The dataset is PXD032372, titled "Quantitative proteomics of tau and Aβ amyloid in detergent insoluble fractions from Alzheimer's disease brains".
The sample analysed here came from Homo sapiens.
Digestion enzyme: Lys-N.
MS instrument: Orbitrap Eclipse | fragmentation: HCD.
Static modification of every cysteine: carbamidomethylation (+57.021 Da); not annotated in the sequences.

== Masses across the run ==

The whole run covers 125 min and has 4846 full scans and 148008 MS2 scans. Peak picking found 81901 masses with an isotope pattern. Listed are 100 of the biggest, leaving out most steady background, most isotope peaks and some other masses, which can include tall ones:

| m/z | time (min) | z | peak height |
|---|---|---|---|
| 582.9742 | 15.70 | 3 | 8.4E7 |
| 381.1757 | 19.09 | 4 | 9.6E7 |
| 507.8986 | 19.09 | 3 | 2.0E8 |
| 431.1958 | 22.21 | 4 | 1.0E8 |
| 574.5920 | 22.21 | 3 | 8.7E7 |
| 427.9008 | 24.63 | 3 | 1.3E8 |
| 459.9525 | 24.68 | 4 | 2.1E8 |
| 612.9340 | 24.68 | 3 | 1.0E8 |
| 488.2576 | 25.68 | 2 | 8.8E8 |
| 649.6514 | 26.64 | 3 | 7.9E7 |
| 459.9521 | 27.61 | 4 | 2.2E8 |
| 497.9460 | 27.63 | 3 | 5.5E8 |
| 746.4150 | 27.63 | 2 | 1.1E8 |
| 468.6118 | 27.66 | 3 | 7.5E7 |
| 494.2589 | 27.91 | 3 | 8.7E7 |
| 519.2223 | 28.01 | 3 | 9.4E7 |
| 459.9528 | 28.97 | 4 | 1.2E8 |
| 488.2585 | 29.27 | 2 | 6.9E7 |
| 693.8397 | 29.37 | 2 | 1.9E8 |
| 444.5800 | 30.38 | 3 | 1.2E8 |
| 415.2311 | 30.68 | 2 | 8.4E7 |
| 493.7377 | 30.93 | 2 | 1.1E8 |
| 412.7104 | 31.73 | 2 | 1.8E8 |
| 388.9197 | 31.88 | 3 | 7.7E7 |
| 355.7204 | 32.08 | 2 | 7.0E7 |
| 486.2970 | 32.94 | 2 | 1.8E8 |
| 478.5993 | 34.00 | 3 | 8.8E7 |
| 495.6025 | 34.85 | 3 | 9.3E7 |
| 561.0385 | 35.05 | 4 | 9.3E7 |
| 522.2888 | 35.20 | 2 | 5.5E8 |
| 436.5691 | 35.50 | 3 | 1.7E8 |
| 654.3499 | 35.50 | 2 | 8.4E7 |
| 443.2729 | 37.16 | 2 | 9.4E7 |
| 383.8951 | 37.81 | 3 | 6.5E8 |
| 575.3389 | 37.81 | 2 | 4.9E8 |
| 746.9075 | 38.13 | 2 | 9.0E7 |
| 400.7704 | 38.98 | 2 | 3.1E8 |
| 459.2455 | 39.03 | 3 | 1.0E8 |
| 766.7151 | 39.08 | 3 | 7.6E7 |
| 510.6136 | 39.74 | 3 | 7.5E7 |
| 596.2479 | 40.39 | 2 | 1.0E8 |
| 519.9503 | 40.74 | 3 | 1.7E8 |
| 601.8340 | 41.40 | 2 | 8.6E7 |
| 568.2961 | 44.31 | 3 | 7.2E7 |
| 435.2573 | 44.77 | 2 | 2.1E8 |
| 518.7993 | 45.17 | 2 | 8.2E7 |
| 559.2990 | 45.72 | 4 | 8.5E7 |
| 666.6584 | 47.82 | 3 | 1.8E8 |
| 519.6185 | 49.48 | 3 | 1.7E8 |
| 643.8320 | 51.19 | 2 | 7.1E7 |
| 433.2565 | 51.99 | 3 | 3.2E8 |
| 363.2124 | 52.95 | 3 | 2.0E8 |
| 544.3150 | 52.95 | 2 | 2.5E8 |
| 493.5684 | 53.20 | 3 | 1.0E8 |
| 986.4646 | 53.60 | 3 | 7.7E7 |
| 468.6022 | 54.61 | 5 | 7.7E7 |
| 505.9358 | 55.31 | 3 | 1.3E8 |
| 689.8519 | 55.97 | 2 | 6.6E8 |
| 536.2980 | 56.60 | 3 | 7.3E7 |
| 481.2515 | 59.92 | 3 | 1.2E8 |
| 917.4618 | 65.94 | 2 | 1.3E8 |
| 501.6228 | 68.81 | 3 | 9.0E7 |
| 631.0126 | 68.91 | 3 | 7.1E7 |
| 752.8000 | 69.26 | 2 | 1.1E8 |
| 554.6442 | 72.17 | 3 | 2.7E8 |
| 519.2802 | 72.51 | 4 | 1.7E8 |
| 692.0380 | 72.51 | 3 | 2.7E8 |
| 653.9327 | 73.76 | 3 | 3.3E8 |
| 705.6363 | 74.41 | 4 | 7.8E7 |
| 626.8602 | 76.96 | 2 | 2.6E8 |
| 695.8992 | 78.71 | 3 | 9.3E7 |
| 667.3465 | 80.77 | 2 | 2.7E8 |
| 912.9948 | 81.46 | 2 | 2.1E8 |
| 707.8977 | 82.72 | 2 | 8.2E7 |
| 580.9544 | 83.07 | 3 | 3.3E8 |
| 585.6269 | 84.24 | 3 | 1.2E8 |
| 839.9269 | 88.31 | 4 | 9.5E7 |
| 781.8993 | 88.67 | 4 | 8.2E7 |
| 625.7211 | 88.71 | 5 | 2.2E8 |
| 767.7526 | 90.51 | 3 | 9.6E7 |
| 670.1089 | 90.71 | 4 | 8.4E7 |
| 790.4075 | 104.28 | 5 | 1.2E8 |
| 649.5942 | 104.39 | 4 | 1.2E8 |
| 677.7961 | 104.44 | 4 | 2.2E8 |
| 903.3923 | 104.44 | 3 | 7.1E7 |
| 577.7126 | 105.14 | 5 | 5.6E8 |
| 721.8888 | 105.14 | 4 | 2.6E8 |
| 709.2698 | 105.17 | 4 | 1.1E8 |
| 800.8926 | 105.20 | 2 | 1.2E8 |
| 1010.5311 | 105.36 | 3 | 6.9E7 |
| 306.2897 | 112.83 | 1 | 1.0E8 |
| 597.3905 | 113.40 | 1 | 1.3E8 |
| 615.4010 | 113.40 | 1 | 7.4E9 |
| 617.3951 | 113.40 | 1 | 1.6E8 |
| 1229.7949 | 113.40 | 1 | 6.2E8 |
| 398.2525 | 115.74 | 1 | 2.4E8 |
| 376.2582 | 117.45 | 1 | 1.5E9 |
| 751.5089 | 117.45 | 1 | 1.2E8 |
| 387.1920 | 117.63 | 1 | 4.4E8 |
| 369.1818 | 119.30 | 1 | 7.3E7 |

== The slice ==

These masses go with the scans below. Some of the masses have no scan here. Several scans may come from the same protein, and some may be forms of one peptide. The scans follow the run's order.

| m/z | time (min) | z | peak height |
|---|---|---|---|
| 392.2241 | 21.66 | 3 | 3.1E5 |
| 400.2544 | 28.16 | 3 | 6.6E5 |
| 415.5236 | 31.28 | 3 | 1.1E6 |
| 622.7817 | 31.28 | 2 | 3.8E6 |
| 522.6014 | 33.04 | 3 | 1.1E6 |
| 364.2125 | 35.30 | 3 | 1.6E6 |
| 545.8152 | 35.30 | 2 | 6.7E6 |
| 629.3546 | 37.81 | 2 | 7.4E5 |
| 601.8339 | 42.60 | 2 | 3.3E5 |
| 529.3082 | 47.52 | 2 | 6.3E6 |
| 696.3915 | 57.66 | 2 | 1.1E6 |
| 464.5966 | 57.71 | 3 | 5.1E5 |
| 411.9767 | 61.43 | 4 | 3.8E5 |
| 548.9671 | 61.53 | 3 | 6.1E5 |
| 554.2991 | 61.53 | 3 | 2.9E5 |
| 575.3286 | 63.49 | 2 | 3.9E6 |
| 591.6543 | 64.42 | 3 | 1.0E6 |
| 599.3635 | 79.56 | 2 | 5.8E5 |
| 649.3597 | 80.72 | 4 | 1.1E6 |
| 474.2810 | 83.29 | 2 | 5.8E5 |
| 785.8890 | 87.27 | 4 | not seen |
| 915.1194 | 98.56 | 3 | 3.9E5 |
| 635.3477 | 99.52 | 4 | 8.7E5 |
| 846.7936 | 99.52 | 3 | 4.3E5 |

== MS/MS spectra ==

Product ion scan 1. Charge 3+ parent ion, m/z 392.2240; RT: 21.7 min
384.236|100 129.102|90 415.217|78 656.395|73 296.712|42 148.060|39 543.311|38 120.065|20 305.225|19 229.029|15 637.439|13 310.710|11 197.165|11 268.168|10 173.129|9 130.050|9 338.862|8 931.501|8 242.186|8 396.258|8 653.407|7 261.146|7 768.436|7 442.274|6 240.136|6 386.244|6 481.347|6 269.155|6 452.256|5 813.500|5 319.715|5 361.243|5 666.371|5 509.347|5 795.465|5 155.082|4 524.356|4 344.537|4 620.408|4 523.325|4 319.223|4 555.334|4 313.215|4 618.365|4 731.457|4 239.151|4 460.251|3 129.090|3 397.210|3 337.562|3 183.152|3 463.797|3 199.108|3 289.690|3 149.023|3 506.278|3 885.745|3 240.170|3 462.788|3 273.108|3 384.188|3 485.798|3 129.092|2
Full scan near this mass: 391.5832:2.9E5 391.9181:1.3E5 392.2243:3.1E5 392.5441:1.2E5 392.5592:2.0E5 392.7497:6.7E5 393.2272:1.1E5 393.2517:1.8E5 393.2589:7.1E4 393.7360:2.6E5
Best hit: no confident match

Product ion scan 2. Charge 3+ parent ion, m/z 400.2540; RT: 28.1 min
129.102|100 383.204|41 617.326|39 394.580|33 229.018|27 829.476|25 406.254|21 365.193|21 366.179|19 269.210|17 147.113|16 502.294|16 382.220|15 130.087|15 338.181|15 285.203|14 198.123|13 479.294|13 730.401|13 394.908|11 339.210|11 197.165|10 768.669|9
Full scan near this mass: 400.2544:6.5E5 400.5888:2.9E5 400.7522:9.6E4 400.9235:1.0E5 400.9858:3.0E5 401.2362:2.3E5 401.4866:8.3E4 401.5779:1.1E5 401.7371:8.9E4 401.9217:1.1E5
Best hit: KIKVLDNQIK
Confidence in the match: high
From: Citron Rho-interacting kinase (CIT, O14578)
Peak annotations: 129.102 = y1-H2O, 130.087 = y1-NH3, 147.113 = y1, 394.580 = precursor-NH3^3, 406.254 = b7^2, 479.294 = y8^2, 502.294 = y4, 617.326 = y5, 730.401 = y6, 829.476 = y7

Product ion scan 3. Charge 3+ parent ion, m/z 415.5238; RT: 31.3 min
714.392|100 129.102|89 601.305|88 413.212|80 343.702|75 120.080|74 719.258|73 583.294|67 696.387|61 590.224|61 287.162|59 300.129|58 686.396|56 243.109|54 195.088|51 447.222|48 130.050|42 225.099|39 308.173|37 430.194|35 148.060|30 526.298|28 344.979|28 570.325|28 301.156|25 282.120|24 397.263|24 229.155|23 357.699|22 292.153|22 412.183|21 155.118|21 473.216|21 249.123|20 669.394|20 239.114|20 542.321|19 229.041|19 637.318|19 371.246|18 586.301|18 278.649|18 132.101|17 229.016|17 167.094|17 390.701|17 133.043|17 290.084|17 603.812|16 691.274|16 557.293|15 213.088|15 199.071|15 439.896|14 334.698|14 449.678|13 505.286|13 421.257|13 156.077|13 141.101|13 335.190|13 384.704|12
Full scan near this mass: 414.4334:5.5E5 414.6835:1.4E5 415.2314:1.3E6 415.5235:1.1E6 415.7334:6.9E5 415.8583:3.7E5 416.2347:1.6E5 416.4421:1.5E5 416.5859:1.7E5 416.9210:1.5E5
Best hit: KGDECELLGHS
Confidence in the match: high
From: Elongation factor Tu, mitochondrial (TUFM, P49411)
Peak annotations: 133.043 = imm C(cam), 225.099 = y2-H2O, 243.109 = y2, 282.120 = y3-H2O, 300.129 = y3, 301.156 = b3, 308.173 = int(LGH), 412.183 = b4-H2O, 413.212 = y4, 421.257 = int(LLGH), 430.194 = b4, 473.216 = b8^2, 526.298 = y5, 590.224 = b5, 691.274 = a6, 719.258 = b6

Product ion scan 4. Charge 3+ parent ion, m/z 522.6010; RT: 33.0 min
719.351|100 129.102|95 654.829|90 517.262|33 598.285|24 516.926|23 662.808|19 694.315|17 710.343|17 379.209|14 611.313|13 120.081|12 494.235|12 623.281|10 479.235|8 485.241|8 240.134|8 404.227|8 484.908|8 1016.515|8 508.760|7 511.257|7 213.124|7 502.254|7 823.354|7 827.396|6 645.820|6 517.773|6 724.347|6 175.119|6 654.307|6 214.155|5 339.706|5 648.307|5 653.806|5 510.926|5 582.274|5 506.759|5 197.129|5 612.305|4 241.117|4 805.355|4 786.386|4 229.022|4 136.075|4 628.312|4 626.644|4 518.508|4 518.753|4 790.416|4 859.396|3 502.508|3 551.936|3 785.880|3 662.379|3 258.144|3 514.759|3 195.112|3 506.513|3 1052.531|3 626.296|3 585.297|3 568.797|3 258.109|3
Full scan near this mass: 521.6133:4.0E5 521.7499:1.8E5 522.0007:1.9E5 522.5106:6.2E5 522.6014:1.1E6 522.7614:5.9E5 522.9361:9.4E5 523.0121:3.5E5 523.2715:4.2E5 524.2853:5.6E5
Best hit: KESSTPEEFSRRL
Confidence in the match: fairly high
From: Citron Rho-interacting kinase (CIT, O14578)
Peak annotations: 120.081 = imm F, 240.134 = b2-H2O, 241.117 = b2-NH3, 258.144 = b2, 339.706 = y5^2, 404.227 = y6^2, 508.760 = y8-NH3^2, 516.926 = precursor-NH3^3, 517.262 = precursor-NH3^3 M+1, 611.313 = y10^2, 645.820 = y11-H2O^2, 654.829 = y11^2, 710.343 = y12-H2O^2, 719.351 = y12^2, 790.416 = y6-NH3, 1016.515 = y8-NH3
Another precursor seems to contribute: KQIM(ox)GGFKETKEAEDGFR/4 at m/z 522.51, with 175.119 = y1, 379.209 = y3, 494.235 = y4, 623.281 = y5, 694.315 = y6, 823.354 = y7

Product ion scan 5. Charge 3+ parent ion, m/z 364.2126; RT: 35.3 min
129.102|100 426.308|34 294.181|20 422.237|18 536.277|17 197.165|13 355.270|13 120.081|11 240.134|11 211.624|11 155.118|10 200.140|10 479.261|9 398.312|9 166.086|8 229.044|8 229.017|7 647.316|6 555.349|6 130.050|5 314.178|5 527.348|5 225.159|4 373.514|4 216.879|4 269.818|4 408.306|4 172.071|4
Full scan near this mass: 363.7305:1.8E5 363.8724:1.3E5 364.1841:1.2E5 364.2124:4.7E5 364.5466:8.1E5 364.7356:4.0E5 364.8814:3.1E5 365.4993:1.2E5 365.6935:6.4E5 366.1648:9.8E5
Best hit: KILAEGGGAKF
Confidence in the match: high
From: Elongation factor Tu, mitochondrial (TUFM, P49411)
Peak annotations: 120.081 = imm F, 166.086 = y1, 172.071 = int(GGG), 200.140 = int(AK), 211.624 = y4^2, 225.159 = b2-NH3, 240.134 = y5^2, 294.181 = y2, 355.270 = b3, 398.312 = a4, 422.237 = y4, 426.308 = b4, 479.261 = y5, 536.277 = y6, 555.349 = b5, 647.316 = y7-H2O

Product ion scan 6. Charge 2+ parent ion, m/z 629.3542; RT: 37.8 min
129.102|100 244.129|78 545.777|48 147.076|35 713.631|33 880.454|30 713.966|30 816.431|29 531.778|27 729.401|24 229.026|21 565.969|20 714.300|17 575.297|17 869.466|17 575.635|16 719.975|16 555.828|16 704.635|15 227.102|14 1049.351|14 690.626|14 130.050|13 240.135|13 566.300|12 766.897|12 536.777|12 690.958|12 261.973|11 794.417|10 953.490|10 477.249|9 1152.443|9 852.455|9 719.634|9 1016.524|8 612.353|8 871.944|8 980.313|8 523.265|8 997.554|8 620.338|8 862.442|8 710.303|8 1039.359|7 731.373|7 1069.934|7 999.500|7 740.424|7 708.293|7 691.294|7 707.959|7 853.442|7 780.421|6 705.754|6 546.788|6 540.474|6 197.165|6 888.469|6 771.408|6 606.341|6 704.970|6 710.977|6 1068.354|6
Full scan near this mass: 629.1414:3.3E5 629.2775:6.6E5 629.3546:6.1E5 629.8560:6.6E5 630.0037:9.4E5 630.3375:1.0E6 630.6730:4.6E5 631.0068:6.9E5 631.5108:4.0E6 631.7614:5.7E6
Best hit: KIQELQEKLE
Confidence in the match: fairly high
From: Citron Rho-interacting kinase (CIT, O14578)
Peak annotations: 130.050 = y1-H2O, 555.828 = b9^2, 620.338 = precursor-H2O^2, 740.424 = b6, 852.455 = b7-NH3, 869.466 = b7, 888.469 = y7, 997.554 = b8, 999.500 = y8-NH3, 1016.524 = y8

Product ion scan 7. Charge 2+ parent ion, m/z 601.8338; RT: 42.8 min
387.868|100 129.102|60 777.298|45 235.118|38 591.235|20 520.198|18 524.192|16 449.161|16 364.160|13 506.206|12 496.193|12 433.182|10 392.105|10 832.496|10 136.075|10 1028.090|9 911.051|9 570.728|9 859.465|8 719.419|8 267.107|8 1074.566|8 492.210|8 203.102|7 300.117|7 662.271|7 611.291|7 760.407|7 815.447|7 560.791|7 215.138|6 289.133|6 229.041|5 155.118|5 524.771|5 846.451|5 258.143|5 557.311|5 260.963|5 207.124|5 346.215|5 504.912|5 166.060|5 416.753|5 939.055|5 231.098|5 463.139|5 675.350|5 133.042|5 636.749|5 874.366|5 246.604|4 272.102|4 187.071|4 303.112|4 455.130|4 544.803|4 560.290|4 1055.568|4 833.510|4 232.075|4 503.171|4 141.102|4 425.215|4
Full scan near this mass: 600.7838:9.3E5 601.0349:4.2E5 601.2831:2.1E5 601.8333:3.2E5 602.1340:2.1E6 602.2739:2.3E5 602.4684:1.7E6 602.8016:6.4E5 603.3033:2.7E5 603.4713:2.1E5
Best hit: no reliable match

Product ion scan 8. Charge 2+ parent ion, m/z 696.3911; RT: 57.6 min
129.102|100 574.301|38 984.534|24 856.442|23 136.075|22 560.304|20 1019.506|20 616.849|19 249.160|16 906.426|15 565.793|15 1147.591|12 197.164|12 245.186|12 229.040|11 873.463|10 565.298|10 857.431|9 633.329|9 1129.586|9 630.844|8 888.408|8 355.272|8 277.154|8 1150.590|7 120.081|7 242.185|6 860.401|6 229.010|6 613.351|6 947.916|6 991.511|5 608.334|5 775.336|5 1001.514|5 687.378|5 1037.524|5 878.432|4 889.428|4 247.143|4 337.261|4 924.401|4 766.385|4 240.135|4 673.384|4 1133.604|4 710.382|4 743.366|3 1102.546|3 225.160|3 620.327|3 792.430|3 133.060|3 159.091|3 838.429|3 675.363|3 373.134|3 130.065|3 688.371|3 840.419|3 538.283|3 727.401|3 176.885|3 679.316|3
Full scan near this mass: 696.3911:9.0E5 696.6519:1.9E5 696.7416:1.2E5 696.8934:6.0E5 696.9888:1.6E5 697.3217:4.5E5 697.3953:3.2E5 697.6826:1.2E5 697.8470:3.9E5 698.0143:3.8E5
Best hit: KLIEENEKYIL
Confidence in the match: high
From: Neural cell adhesion molecule 2 (NCAM2, O15394)
Peak annotations: 136.075 = imm Y, 225.160 = b2-NH3, 242.185 = b2, 245.186 = y2, 249.160 = int(YI-CO), 277.154 = int(YI), 337.261 = b3-H2O, 355.272 = b3, 373.134 = int(EEN), 565.298 = b9-H2O^2, 565.793 = b9-NH3^2, 574.301 = b9^2, 613.351 = b5, 630.844 = b10^2, 687.378 = precursor-H2O^2, 710.382 = b6-NH3, 727.401 = b6, 838.429 = b7-H2O, 856.442 = b7, 984.534 = b8, 1019.506 = y8-H2O, 1037.524 = y8, 1129.586 = b9-H2O, 1147.591 = b9, 1150.590 = y9

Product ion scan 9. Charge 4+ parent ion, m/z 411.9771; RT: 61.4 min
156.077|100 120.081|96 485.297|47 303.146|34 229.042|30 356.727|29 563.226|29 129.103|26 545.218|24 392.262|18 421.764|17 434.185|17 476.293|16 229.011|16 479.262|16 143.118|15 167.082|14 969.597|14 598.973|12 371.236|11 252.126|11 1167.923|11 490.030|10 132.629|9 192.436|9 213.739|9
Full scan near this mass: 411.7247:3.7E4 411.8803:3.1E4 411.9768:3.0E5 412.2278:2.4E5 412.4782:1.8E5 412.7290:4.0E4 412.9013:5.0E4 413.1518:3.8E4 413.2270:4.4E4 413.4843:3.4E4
Best hit: KNIRTVVTGIEMFH
Confidence in the match: fairly high
From: Elongation factor Tu, mitochondrial (TUFM, P49411)
Peak annotations: 120.081 = imm F, 156.077 = y1, 303.146 = y2, 356.727 = b6^2, 434.185 = y3, 476.293 = b9-H2O^2, 485.297 = b9^2, 545.218 = y4-H2O, 563.226 = y4, 969.597 = b9

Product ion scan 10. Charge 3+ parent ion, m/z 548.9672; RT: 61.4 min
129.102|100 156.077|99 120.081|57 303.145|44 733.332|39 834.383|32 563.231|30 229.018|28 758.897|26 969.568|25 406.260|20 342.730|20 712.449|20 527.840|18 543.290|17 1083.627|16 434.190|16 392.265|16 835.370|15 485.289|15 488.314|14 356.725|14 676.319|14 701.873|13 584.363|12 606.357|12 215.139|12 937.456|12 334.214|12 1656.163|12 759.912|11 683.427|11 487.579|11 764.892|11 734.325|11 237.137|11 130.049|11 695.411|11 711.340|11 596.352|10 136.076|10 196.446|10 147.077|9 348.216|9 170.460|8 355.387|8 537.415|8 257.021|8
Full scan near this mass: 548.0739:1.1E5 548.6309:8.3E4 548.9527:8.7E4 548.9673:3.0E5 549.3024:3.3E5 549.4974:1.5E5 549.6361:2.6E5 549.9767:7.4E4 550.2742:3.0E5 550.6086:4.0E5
Same neutral mass as scan 9, at another charge and at about the same time. The peaks in common include scan 9's b6^2, b9^2, y1, y2, y3 and y4.
Best hit: KNIRTVVTGIEMFH
Confidence in the match: high
From: Elongation factor Tu, mitochondrial (TUFM, P49411)
Peak annotations: 120.081 = imm F, 156.077 = y1, 303.145 = y2, 348.216 = b6-NH3^2, 356.725 = b6^2, 406.260 = b7^2, 434.190 = y3, 485.289 = b9^2, 543.290 = precursor-NH3^3, 563.231 = y4, 596.352 = b5-NH3, 606.357 = b11^2, 676.319 = y5, 695.411 = b6-NH3, 701.873 = y12^2, 712.449 = b6, 733.332 = y6, 758.897 = y13^2, 834.383 = y7, 969.568 = b9

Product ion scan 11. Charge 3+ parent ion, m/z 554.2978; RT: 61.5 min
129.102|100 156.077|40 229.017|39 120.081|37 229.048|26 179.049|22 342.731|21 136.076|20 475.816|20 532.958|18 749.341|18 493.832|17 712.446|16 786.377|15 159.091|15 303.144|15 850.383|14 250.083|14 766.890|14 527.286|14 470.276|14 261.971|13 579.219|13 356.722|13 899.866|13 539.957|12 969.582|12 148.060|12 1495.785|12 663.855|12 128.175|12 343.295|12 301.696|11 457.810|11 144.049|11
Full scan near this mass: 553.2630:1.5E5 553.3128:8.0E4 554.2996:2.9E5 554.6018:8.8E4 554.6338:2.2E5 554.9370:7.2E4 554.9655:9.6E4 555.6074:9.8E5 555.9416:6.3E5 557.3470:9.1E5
Relative to scan 10, the neutral mass is about 15.99 Da heavier. The peaks in common include scan 10's b6, b6^2, b9, y1 and y2. Shifted by that mass, divided by the ion's charge: scan 10's y4 to 579.219, y6 to 749.341, y7 to 850.383, y13^2 to 766.890.
Best hit: KNIRTVVTGIEM(ox)FH
Confidence in the match: high
From: Elongation factor Tu, mitochondrial (TUFM, P49411)
Peak annotations: 120.081 = imm F, 156.077 = y1, 303.144 = y2, 356.722 = b6^2, 579.219 = y4, 712.446 = b6, 749.341 = y6, 766.890 = y13^2, 786.377 = y7-CH4SO, 850.383 = y7, 969.582 = b9

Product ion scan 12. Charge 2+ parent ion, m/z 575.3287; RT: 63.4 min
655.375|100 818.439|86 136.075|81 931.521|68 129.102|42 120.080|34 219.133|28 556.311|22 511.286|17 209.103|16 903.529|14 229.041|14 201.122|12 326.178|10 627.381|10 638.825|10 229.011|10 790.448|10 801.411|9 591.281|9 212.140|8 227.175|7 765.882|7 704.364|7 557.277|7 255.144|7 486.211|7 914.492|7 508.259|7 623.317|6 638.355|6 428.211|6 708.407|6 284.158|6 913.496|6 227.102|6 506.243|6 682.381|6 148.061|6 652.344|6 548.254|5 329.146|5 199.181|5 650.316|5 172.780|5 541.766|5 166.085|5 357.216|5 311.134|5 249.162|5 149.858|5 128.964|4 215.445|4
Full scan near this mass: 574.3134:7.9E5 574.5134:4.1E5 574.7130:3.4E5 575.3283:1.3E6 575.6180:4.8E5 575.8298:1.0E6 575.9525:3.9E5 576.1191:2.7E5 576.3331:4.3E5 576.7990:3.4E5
Best hit: KVEAQVYILS
Confidence in the match: high
From: Elongation factor Tu, mitochondrial (TUFM, P49411)
Peak annotations: 136.075 = imm Y, 199.181 = int(IL-CO), 201.122 = y2-H2O, 219.133 = y2, 227.175 = int(IL), 311.134 = int(EAQ-H2O), 329.146 = int(EAQ), 357.216 = b3, 428.211 = int(VEAQ), 556.311 = b5, 627.381 = a6, 638.355 = b6-NH3, 655.375 = b6, 790.448 = a7, 801.411 = b7-NH3, 818.439 = b7, 903.529 = a8, 914.492 = b8-NH3, 931.521 = b8

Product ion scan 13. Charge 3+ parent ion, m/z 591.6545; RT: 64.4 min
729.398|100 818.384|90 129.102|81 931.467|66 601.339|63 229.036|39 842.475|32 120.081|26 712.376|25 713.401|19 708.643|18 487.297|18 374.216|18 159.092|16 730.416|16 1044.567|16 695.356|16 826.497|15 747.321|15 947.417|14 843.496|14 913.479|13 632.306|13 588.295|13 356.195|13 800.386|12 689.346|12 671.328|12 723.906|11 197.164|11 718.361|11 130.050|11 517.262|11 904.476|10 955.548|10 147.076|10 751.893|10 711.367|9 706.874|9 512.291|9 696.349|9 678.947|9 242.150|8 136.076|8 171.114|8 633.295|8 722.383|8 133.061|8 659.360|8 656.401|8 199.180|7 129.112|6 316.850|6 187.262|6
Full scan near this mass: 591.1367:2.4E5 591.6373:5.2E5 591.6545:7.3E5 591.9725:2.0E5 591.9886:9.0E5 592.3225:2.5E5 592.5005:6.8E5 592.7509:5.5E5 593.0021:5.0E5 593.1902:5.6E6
Best hit: KASTEATELLQNIRQA
Confidence in the match: high
From: Citron Rho-interacting kinase (CIT, O14578)
Peak annotations: 129.112 = imm R, 242.150 = int(LQ), 374.216 = y3, 487.297 = y4, 512.291 = int(QNIR), 517.262 = b5, 588.295 = b6, 601.339 = y5, 671.328 = b7-H2O, 689.346 = b7, 712.376 = y6-NH3, 729.398 = y6, 800.386 = b8-H2O, 818.384 = b8, 842.475 = y7, 931.467 = b9, 1044.567 = b10
Another precursor seems to contribute: KILDSVGIEADDDRLN/3 at m/z 591.64, with 133.061 = y1, 656.401 = b6, 747.321 = y6, 826.497 = b8, 955.548 = b9

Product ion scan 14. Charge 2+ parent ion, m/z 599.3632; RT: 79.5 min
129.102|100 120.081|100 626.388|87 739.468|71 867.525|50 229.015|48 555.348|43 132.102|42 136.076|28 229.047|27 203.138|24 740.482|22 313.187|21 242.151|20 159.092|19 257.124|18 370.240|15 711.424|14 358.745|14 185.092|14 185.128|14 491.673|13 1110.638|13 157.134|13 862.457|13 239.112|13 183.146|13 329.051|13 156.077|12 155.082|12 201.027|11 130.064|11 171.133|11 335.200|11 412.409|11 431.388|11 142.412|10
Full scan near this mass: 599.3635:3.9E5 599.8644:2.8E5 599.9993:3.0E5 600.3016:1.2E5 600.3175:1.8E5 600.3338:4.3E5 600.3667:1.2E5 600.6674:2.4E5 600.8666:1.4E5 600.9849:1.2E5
Best hit: KAEILALQQAL
Confidence in the match: high
From: Citron Rho-interacting kinase (CIT, O14578)
Peak annotations: 132.102 = y1, 185.128 = y2-H2O, 203.138 = y2, 313.187 = y3-H2O, 370.240 = b7^2, 555.348 = b5, 626.388 = b6, 739.468 = b7, 867.525 = b8

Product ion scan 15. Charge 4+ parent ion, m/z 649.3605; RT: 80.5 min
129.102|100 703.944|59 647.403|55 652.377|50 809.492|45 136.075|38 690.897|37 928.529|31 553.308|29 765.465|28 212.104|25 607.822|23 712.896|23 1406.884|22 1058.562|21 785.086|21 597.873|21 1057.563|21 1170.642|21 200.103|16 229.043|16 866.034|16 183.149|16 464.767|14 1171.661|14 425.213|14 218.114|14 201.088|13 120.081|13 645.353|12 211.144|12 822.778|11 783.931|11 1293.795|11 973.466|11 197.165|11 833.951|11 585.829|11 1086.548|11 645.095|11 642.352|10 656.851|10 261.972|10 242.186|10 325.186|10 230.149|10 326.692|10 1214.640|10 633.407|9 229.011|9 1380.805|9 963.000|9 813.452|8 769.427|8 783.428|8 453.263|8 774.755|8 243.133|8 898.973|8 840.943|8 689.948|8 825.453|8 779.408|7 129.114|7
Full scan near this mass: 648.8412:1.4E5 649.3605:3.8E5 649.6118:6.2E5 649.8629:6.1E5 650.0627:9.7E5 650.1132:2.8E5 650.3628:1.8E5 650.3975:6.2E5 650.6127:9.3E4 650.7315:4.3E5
Best hit: KLSITKQDDGGAPILEYIVKYRS
Confidence in the match: high
From: Neural cell adhesion molecule 2 (NCAM2, O15394)
Peak annotations: 129.114 = imm R, 136.075 = imm Y, 183.149 = int(PI-CO), 211.144 = int(PI), 230.149 = int(TK), 242.186 = b2, 243.133 = int(LE), 326.692 = y5^2, 425.213 = y3, 464.767 = y7^2, 553.308 = y4, 585.829 = y9^2, 607.822 = b12^2, 645.095 = precursor-NH3^4, 652.377 = y5, 690.897 = y11^2, 712.896 = b14^2, 765.465 = y6, 769.427 = b15^2, 783.428 = y14^2, 783.931 = y14^2 M+1, 785.086 = y21^3, 822.778 = y22^3, 825.453 = b16-NH3^2, 833.951 = b16^2, 840.943 = y15^2, 928.529 = y7, 1057.563 = y8, 1058.562 = y8 M+1, 1170.642 = y9, 1214.640 = b12, 1380.805 = y11

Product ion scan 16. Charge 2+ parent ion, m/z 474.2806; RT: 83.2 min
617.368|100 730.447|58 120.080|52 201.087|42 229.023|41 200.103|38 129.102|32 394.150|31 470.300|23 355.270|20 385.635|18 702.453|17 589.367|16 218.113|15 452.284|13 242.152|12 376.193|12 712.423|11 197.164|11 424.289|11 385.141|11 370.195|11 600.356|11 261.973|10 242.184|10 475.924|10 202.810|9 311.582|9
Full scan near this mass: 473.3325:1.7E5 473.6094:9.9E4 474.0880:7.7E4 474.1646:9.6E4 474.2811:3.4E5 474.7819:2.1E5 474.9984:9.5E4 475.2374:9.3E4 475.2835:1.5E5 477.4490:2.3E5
Best hit: KLIDFLQA
Confidence in the match: high
From: Citron Rho-interacting kinase (CIT, O14578)
Peak annotations: 120.080 = imm F, 200.103 = y2-H2O, 201.087 = y2-NH3, 218.113 = y2, 242.152 = int(LQ), 242.184 = b2, 355.270 = b3, 452.284 = b4-H2O, 470.300 = b4, 589.367 = a5, 617.368 = b5, 702.453 = a6, 730.447 = b6

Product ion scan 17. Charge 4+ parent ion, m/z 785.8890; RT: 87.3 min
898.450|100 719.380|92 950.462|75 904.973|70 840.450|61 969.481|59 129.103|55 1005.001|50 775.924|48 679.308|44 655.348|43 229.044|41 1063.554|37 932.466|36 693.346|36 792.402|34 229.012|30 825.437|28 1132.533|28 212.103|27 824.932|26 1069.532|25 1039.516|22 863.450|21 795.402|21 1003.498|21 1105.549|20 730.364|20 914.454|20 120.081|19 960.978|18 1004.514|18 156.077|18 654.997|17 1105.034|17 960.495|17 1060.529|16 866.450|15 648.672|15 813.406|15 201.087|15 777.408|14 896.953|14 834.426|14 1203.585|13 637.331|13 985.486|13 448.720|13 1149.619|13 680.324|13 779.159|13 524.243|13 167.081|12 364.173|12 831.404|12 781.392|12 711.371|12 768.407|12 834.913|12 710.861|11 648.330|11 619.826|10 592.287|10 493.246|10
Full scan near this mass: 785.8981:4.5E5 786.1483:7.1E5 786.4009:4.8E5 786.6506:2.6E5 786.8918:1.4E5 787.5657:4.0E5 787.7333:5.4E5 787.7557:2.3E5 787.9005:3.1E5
Best hit: KTELEETTAEAEEEIQALTAHRDEIQR
Confidence in the match: fairly high
From: Citron Rho-interacting kinase (CIT, O14578)
Peak annotations: 201.087 = int(AE), 493.246 = b9-H2O^2, 619.826 = y10^2, 655.348 = y11^2, 710.861 = y12-NH3^2, 719.380 = y12^2, 730.364 = b6, 775.924 = y13^2, 781.392 = precursor-H2O^4, 813.406 = b7-H2O, 831.404 = b7, 840.450 = y14^2, 904.973 = y15^2, 914.454 = b8-H2O, 932.466 = b8, 960.495 = y16-H2O^2, 960.978 = y16-NH3^2, 969.481 = y16^2, 985.486 = b9-H2O, 1003.498 = b9, 1005.001 = y17^2, 1060.529 = y18-H2O^2, 1069.532 = y18^2, 1105.034 = y19^2, 1132.533 = b10, 1203.585 = b11
Another precursor seems to contribute: KKVADALTNAVAHVDDM(ox)PNALSALSDLHAH/4 at m/z 785.90, with 156.077 = y1, 364.173 = y3, 592.287 = y5, 792.402 = y7, 950.462 = y9, 1063.554 = y10

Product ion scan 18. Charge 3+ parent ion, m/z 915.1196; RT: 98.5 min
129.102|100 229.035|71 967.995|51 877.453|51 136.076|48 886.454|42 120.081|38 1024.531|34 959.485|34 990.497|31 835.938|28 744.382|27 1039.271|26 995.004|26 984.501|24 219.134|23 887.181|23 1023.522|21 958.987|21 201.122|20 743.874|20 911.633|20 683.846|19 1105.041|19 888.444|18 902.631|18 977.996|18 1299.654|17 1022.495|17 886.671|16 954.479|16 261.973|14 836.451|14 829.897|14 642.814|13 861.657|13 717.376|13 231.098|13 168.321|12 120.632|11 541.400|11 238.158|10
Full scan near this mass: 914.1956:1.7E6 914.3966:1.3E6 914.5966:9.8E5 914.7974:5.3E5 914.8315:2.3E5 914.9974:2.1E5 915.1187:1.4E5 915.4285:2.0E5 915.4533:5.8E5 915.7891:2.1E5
Best hit: KASETQRSLLEQDLATYITECSSL
Confidence in the match: fairly high
From: Citron Rho-interacting kinase (CIT, O14578)
Peak annotations: 136.076 = imm Y, 201.122 = y2-H2O, 219.134 = y2, 231.098 = int(ET), 743.874 = b13^2, 744.382 = b13^2 M+1, 835.938 = b15^2, 877.453 = b16-H2O^2, 886.454 = b16^2, 888.444 = b8, 958.987 = b17-H2O^2, 959.485 = b17-NH3^2, 967.995 = b17^2, 984.501 = b9-NH3, 1024.531 = b18^2, 1105.041 = y19-H2O^2

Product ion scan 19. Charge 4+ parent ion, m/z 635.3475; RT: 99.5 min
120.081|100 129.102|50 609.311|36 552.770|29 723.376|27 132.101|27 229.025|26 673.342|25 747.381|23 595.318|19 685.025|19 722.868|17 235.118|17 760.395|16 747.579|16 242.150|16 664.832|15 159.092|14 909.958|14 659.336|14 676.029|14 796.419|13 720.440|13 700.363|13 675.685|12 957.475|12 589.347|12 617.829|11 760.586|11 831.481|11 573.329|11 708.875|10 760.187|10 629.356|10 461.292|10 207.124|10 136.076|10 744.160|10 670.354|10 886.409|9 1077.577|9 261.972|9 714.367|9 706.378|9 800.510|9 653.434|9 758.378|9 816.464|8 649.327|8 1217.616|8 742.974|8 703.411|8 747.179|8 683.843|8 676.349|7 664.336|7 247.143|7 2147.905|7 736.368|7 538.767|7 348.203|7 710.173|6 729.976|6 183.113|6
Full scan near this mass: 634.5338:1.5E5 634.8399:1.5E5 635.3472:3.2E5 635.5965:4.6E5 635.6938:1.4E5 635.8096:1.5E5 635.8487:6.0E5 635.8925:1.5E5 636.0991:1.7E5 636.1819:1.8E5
Best hit: KAGEDEKQAFLQVFVQPHIIQL
Confidence in the match: high
From: Neural cell adhesion molecule 2 (NCAM2, O15394)
Peak annotations: 120.081 = b3-H2O^2, 132.101 = y1, 183.113 = b2-NH3, 207.124 = int(PH-CO), 235.118 = int(PH), 242.150 = y2-H2O, 247.143 = int(VF), 348.203 = int(PHI), 552.770 = b10^2, 589.347 = int(PHIIQ), 609.311 = b11^2, 664.336 = b12-H2O^2, 664.832 = b12-NH3^2, 673.342 = b12^2, 685.025 = b18^3, 703.411 = y6-NH3, 714.367 = b13-NH3^2, 720.440 = y6, 722.868 = b13^2, 723.376 = b13^2 M+1, 758.378 = b7, 796.419 = b14^2, 831.481 = y7-NH3, 886.409 = b8, 909.958 = b16^2, 957.475 = b9, 1217.616 = b11

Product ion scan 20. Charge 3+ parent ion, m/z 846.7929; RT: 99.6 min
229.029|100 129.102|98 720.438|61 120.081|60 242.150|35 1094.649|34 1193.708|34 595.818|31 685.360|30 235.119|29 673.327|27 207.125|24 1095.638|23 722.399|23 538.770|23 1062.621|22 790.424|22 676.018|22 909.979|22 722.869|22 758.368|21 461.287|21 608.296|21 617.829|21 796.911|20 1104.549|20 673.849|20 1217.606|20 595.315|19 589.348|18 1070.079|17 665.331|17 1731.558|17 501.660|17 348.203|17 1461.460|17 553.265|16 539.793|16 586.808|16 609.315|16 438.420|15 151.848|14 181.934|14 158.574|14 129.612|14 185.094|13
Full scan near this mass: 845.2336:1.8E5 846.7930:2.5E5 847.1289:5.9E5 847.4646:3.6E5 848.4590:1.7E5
The same neutral mass as scan 19, in a different charge state and at about the same time. Shared peaks include that scan's b7, b11, b11^2, b13^2 and y6.
Best hit: KAGEDEKQAFLQVFVQPHIIQL
Confidence in the match: fairly high
From: Neural cell adhesion molecule 2 (NCAM2, O15394)
Peak annotations: 120.081 = b3-H2O^2, 185.094 = b4-NH3^2, 242.150 = y2-H2O, 348.203 = int(PHI), 461.287 = int(PHII), 589.348 = int(PHIIQ), 609.315 = b11^2, 720.438 = y6, 722.869 = b13^2, 758.368 = b7, 909.979 = b16^2, 1094.649 = y9, 1104.549 = b10, 1193.708 = y10, 1217.606 = b11

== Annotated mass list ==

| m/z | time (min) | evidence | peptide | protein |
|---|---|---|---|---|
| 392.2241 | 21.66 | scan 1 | unassigned | - |
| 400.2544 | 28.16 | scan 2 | KIKVLDNQIK | CIT |
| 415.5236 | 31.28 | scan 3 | KGDECELLGHS | TUFM |
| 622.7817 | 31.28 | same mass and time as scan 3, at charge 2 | KGDECELLGHS | TUFM |
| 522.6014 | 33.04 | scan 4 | KESSTPEEFSRRL | CIT |
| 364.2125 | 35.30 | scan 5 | KILAEGGGAKF | TUFM |
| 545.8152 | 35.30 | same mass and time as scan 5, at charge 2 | KILAEGGGAKF | TUFM |
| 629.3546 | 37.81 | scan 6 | KIQELQEKLE | CIT |
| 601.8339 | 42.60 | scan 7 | unassigned | - |
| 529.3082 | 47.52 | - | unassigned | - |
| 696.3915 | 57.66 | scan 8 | KLIEENEKYIL | NCAM2 |
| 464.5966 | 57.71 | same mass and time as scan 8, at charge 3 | KLIEENEKYIL | NCAM2 |
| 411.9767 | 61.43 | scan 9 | KNIRTVVTGIEMFH | TUFM |
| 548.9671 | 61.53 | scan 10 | KNIRTVVTGIEMFH | TUFM |
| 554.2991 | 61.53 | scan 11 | KNIRTVVTGIEM(ox)FH | TUFM |
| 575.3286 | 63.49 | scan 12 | KVEAQVYILS | TUFM |
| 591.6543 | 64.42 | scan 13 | KASTEATELLQNIRQA | CIT |
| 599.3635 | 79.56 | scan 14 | KAEILALQQAL | CIT |
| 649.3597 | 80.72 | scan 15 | KLSITKQDDGGAPILEYIVKYRS | NCAM2 |
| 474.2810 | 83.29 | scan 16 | KLIDFLQA | CIT |
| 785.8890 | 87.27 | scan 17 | KTELEETTAEAEEEIQALTAHRDEIQR | CIT |
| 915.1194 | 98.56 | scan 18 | KASETQRSLLEQDLATYITECSSL | CIT |
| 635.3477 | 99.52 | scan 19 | KAGEDEKQAFLQVFVQPHIIQL | NCAM2 |
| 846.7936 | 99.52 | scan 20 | KAGEDEKQAFLQVFVQPHIIQL | NCAM2 |

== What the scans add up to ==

- Scans 2, 4, 6, 13, 14, 16, 17 and 18: 8 peptides of Citron Rho-interacting kinase (CIT, O14578). These scans cover residues 494-517, 637-646, 650-665, 724-733, 908-934, 1097-1107, 1221-1228 and 1341-1353 of its 2027 residues.
- Scans 3, 5, 9, 10, 11 and 12: 4 peptides of Elongation factor Tu, mitochondrial (TUFM, P49411). These scans cover residues 82-92, 289-313 and 354-363 of its 455 residues.
- Scans 8, 15, 19 and 20: 3 peptides of Neural cell adhesion molecule 2 (NCAM2, O15394). These scans cover residues 249-259, 286-307 and 610-632 of its 837 residues.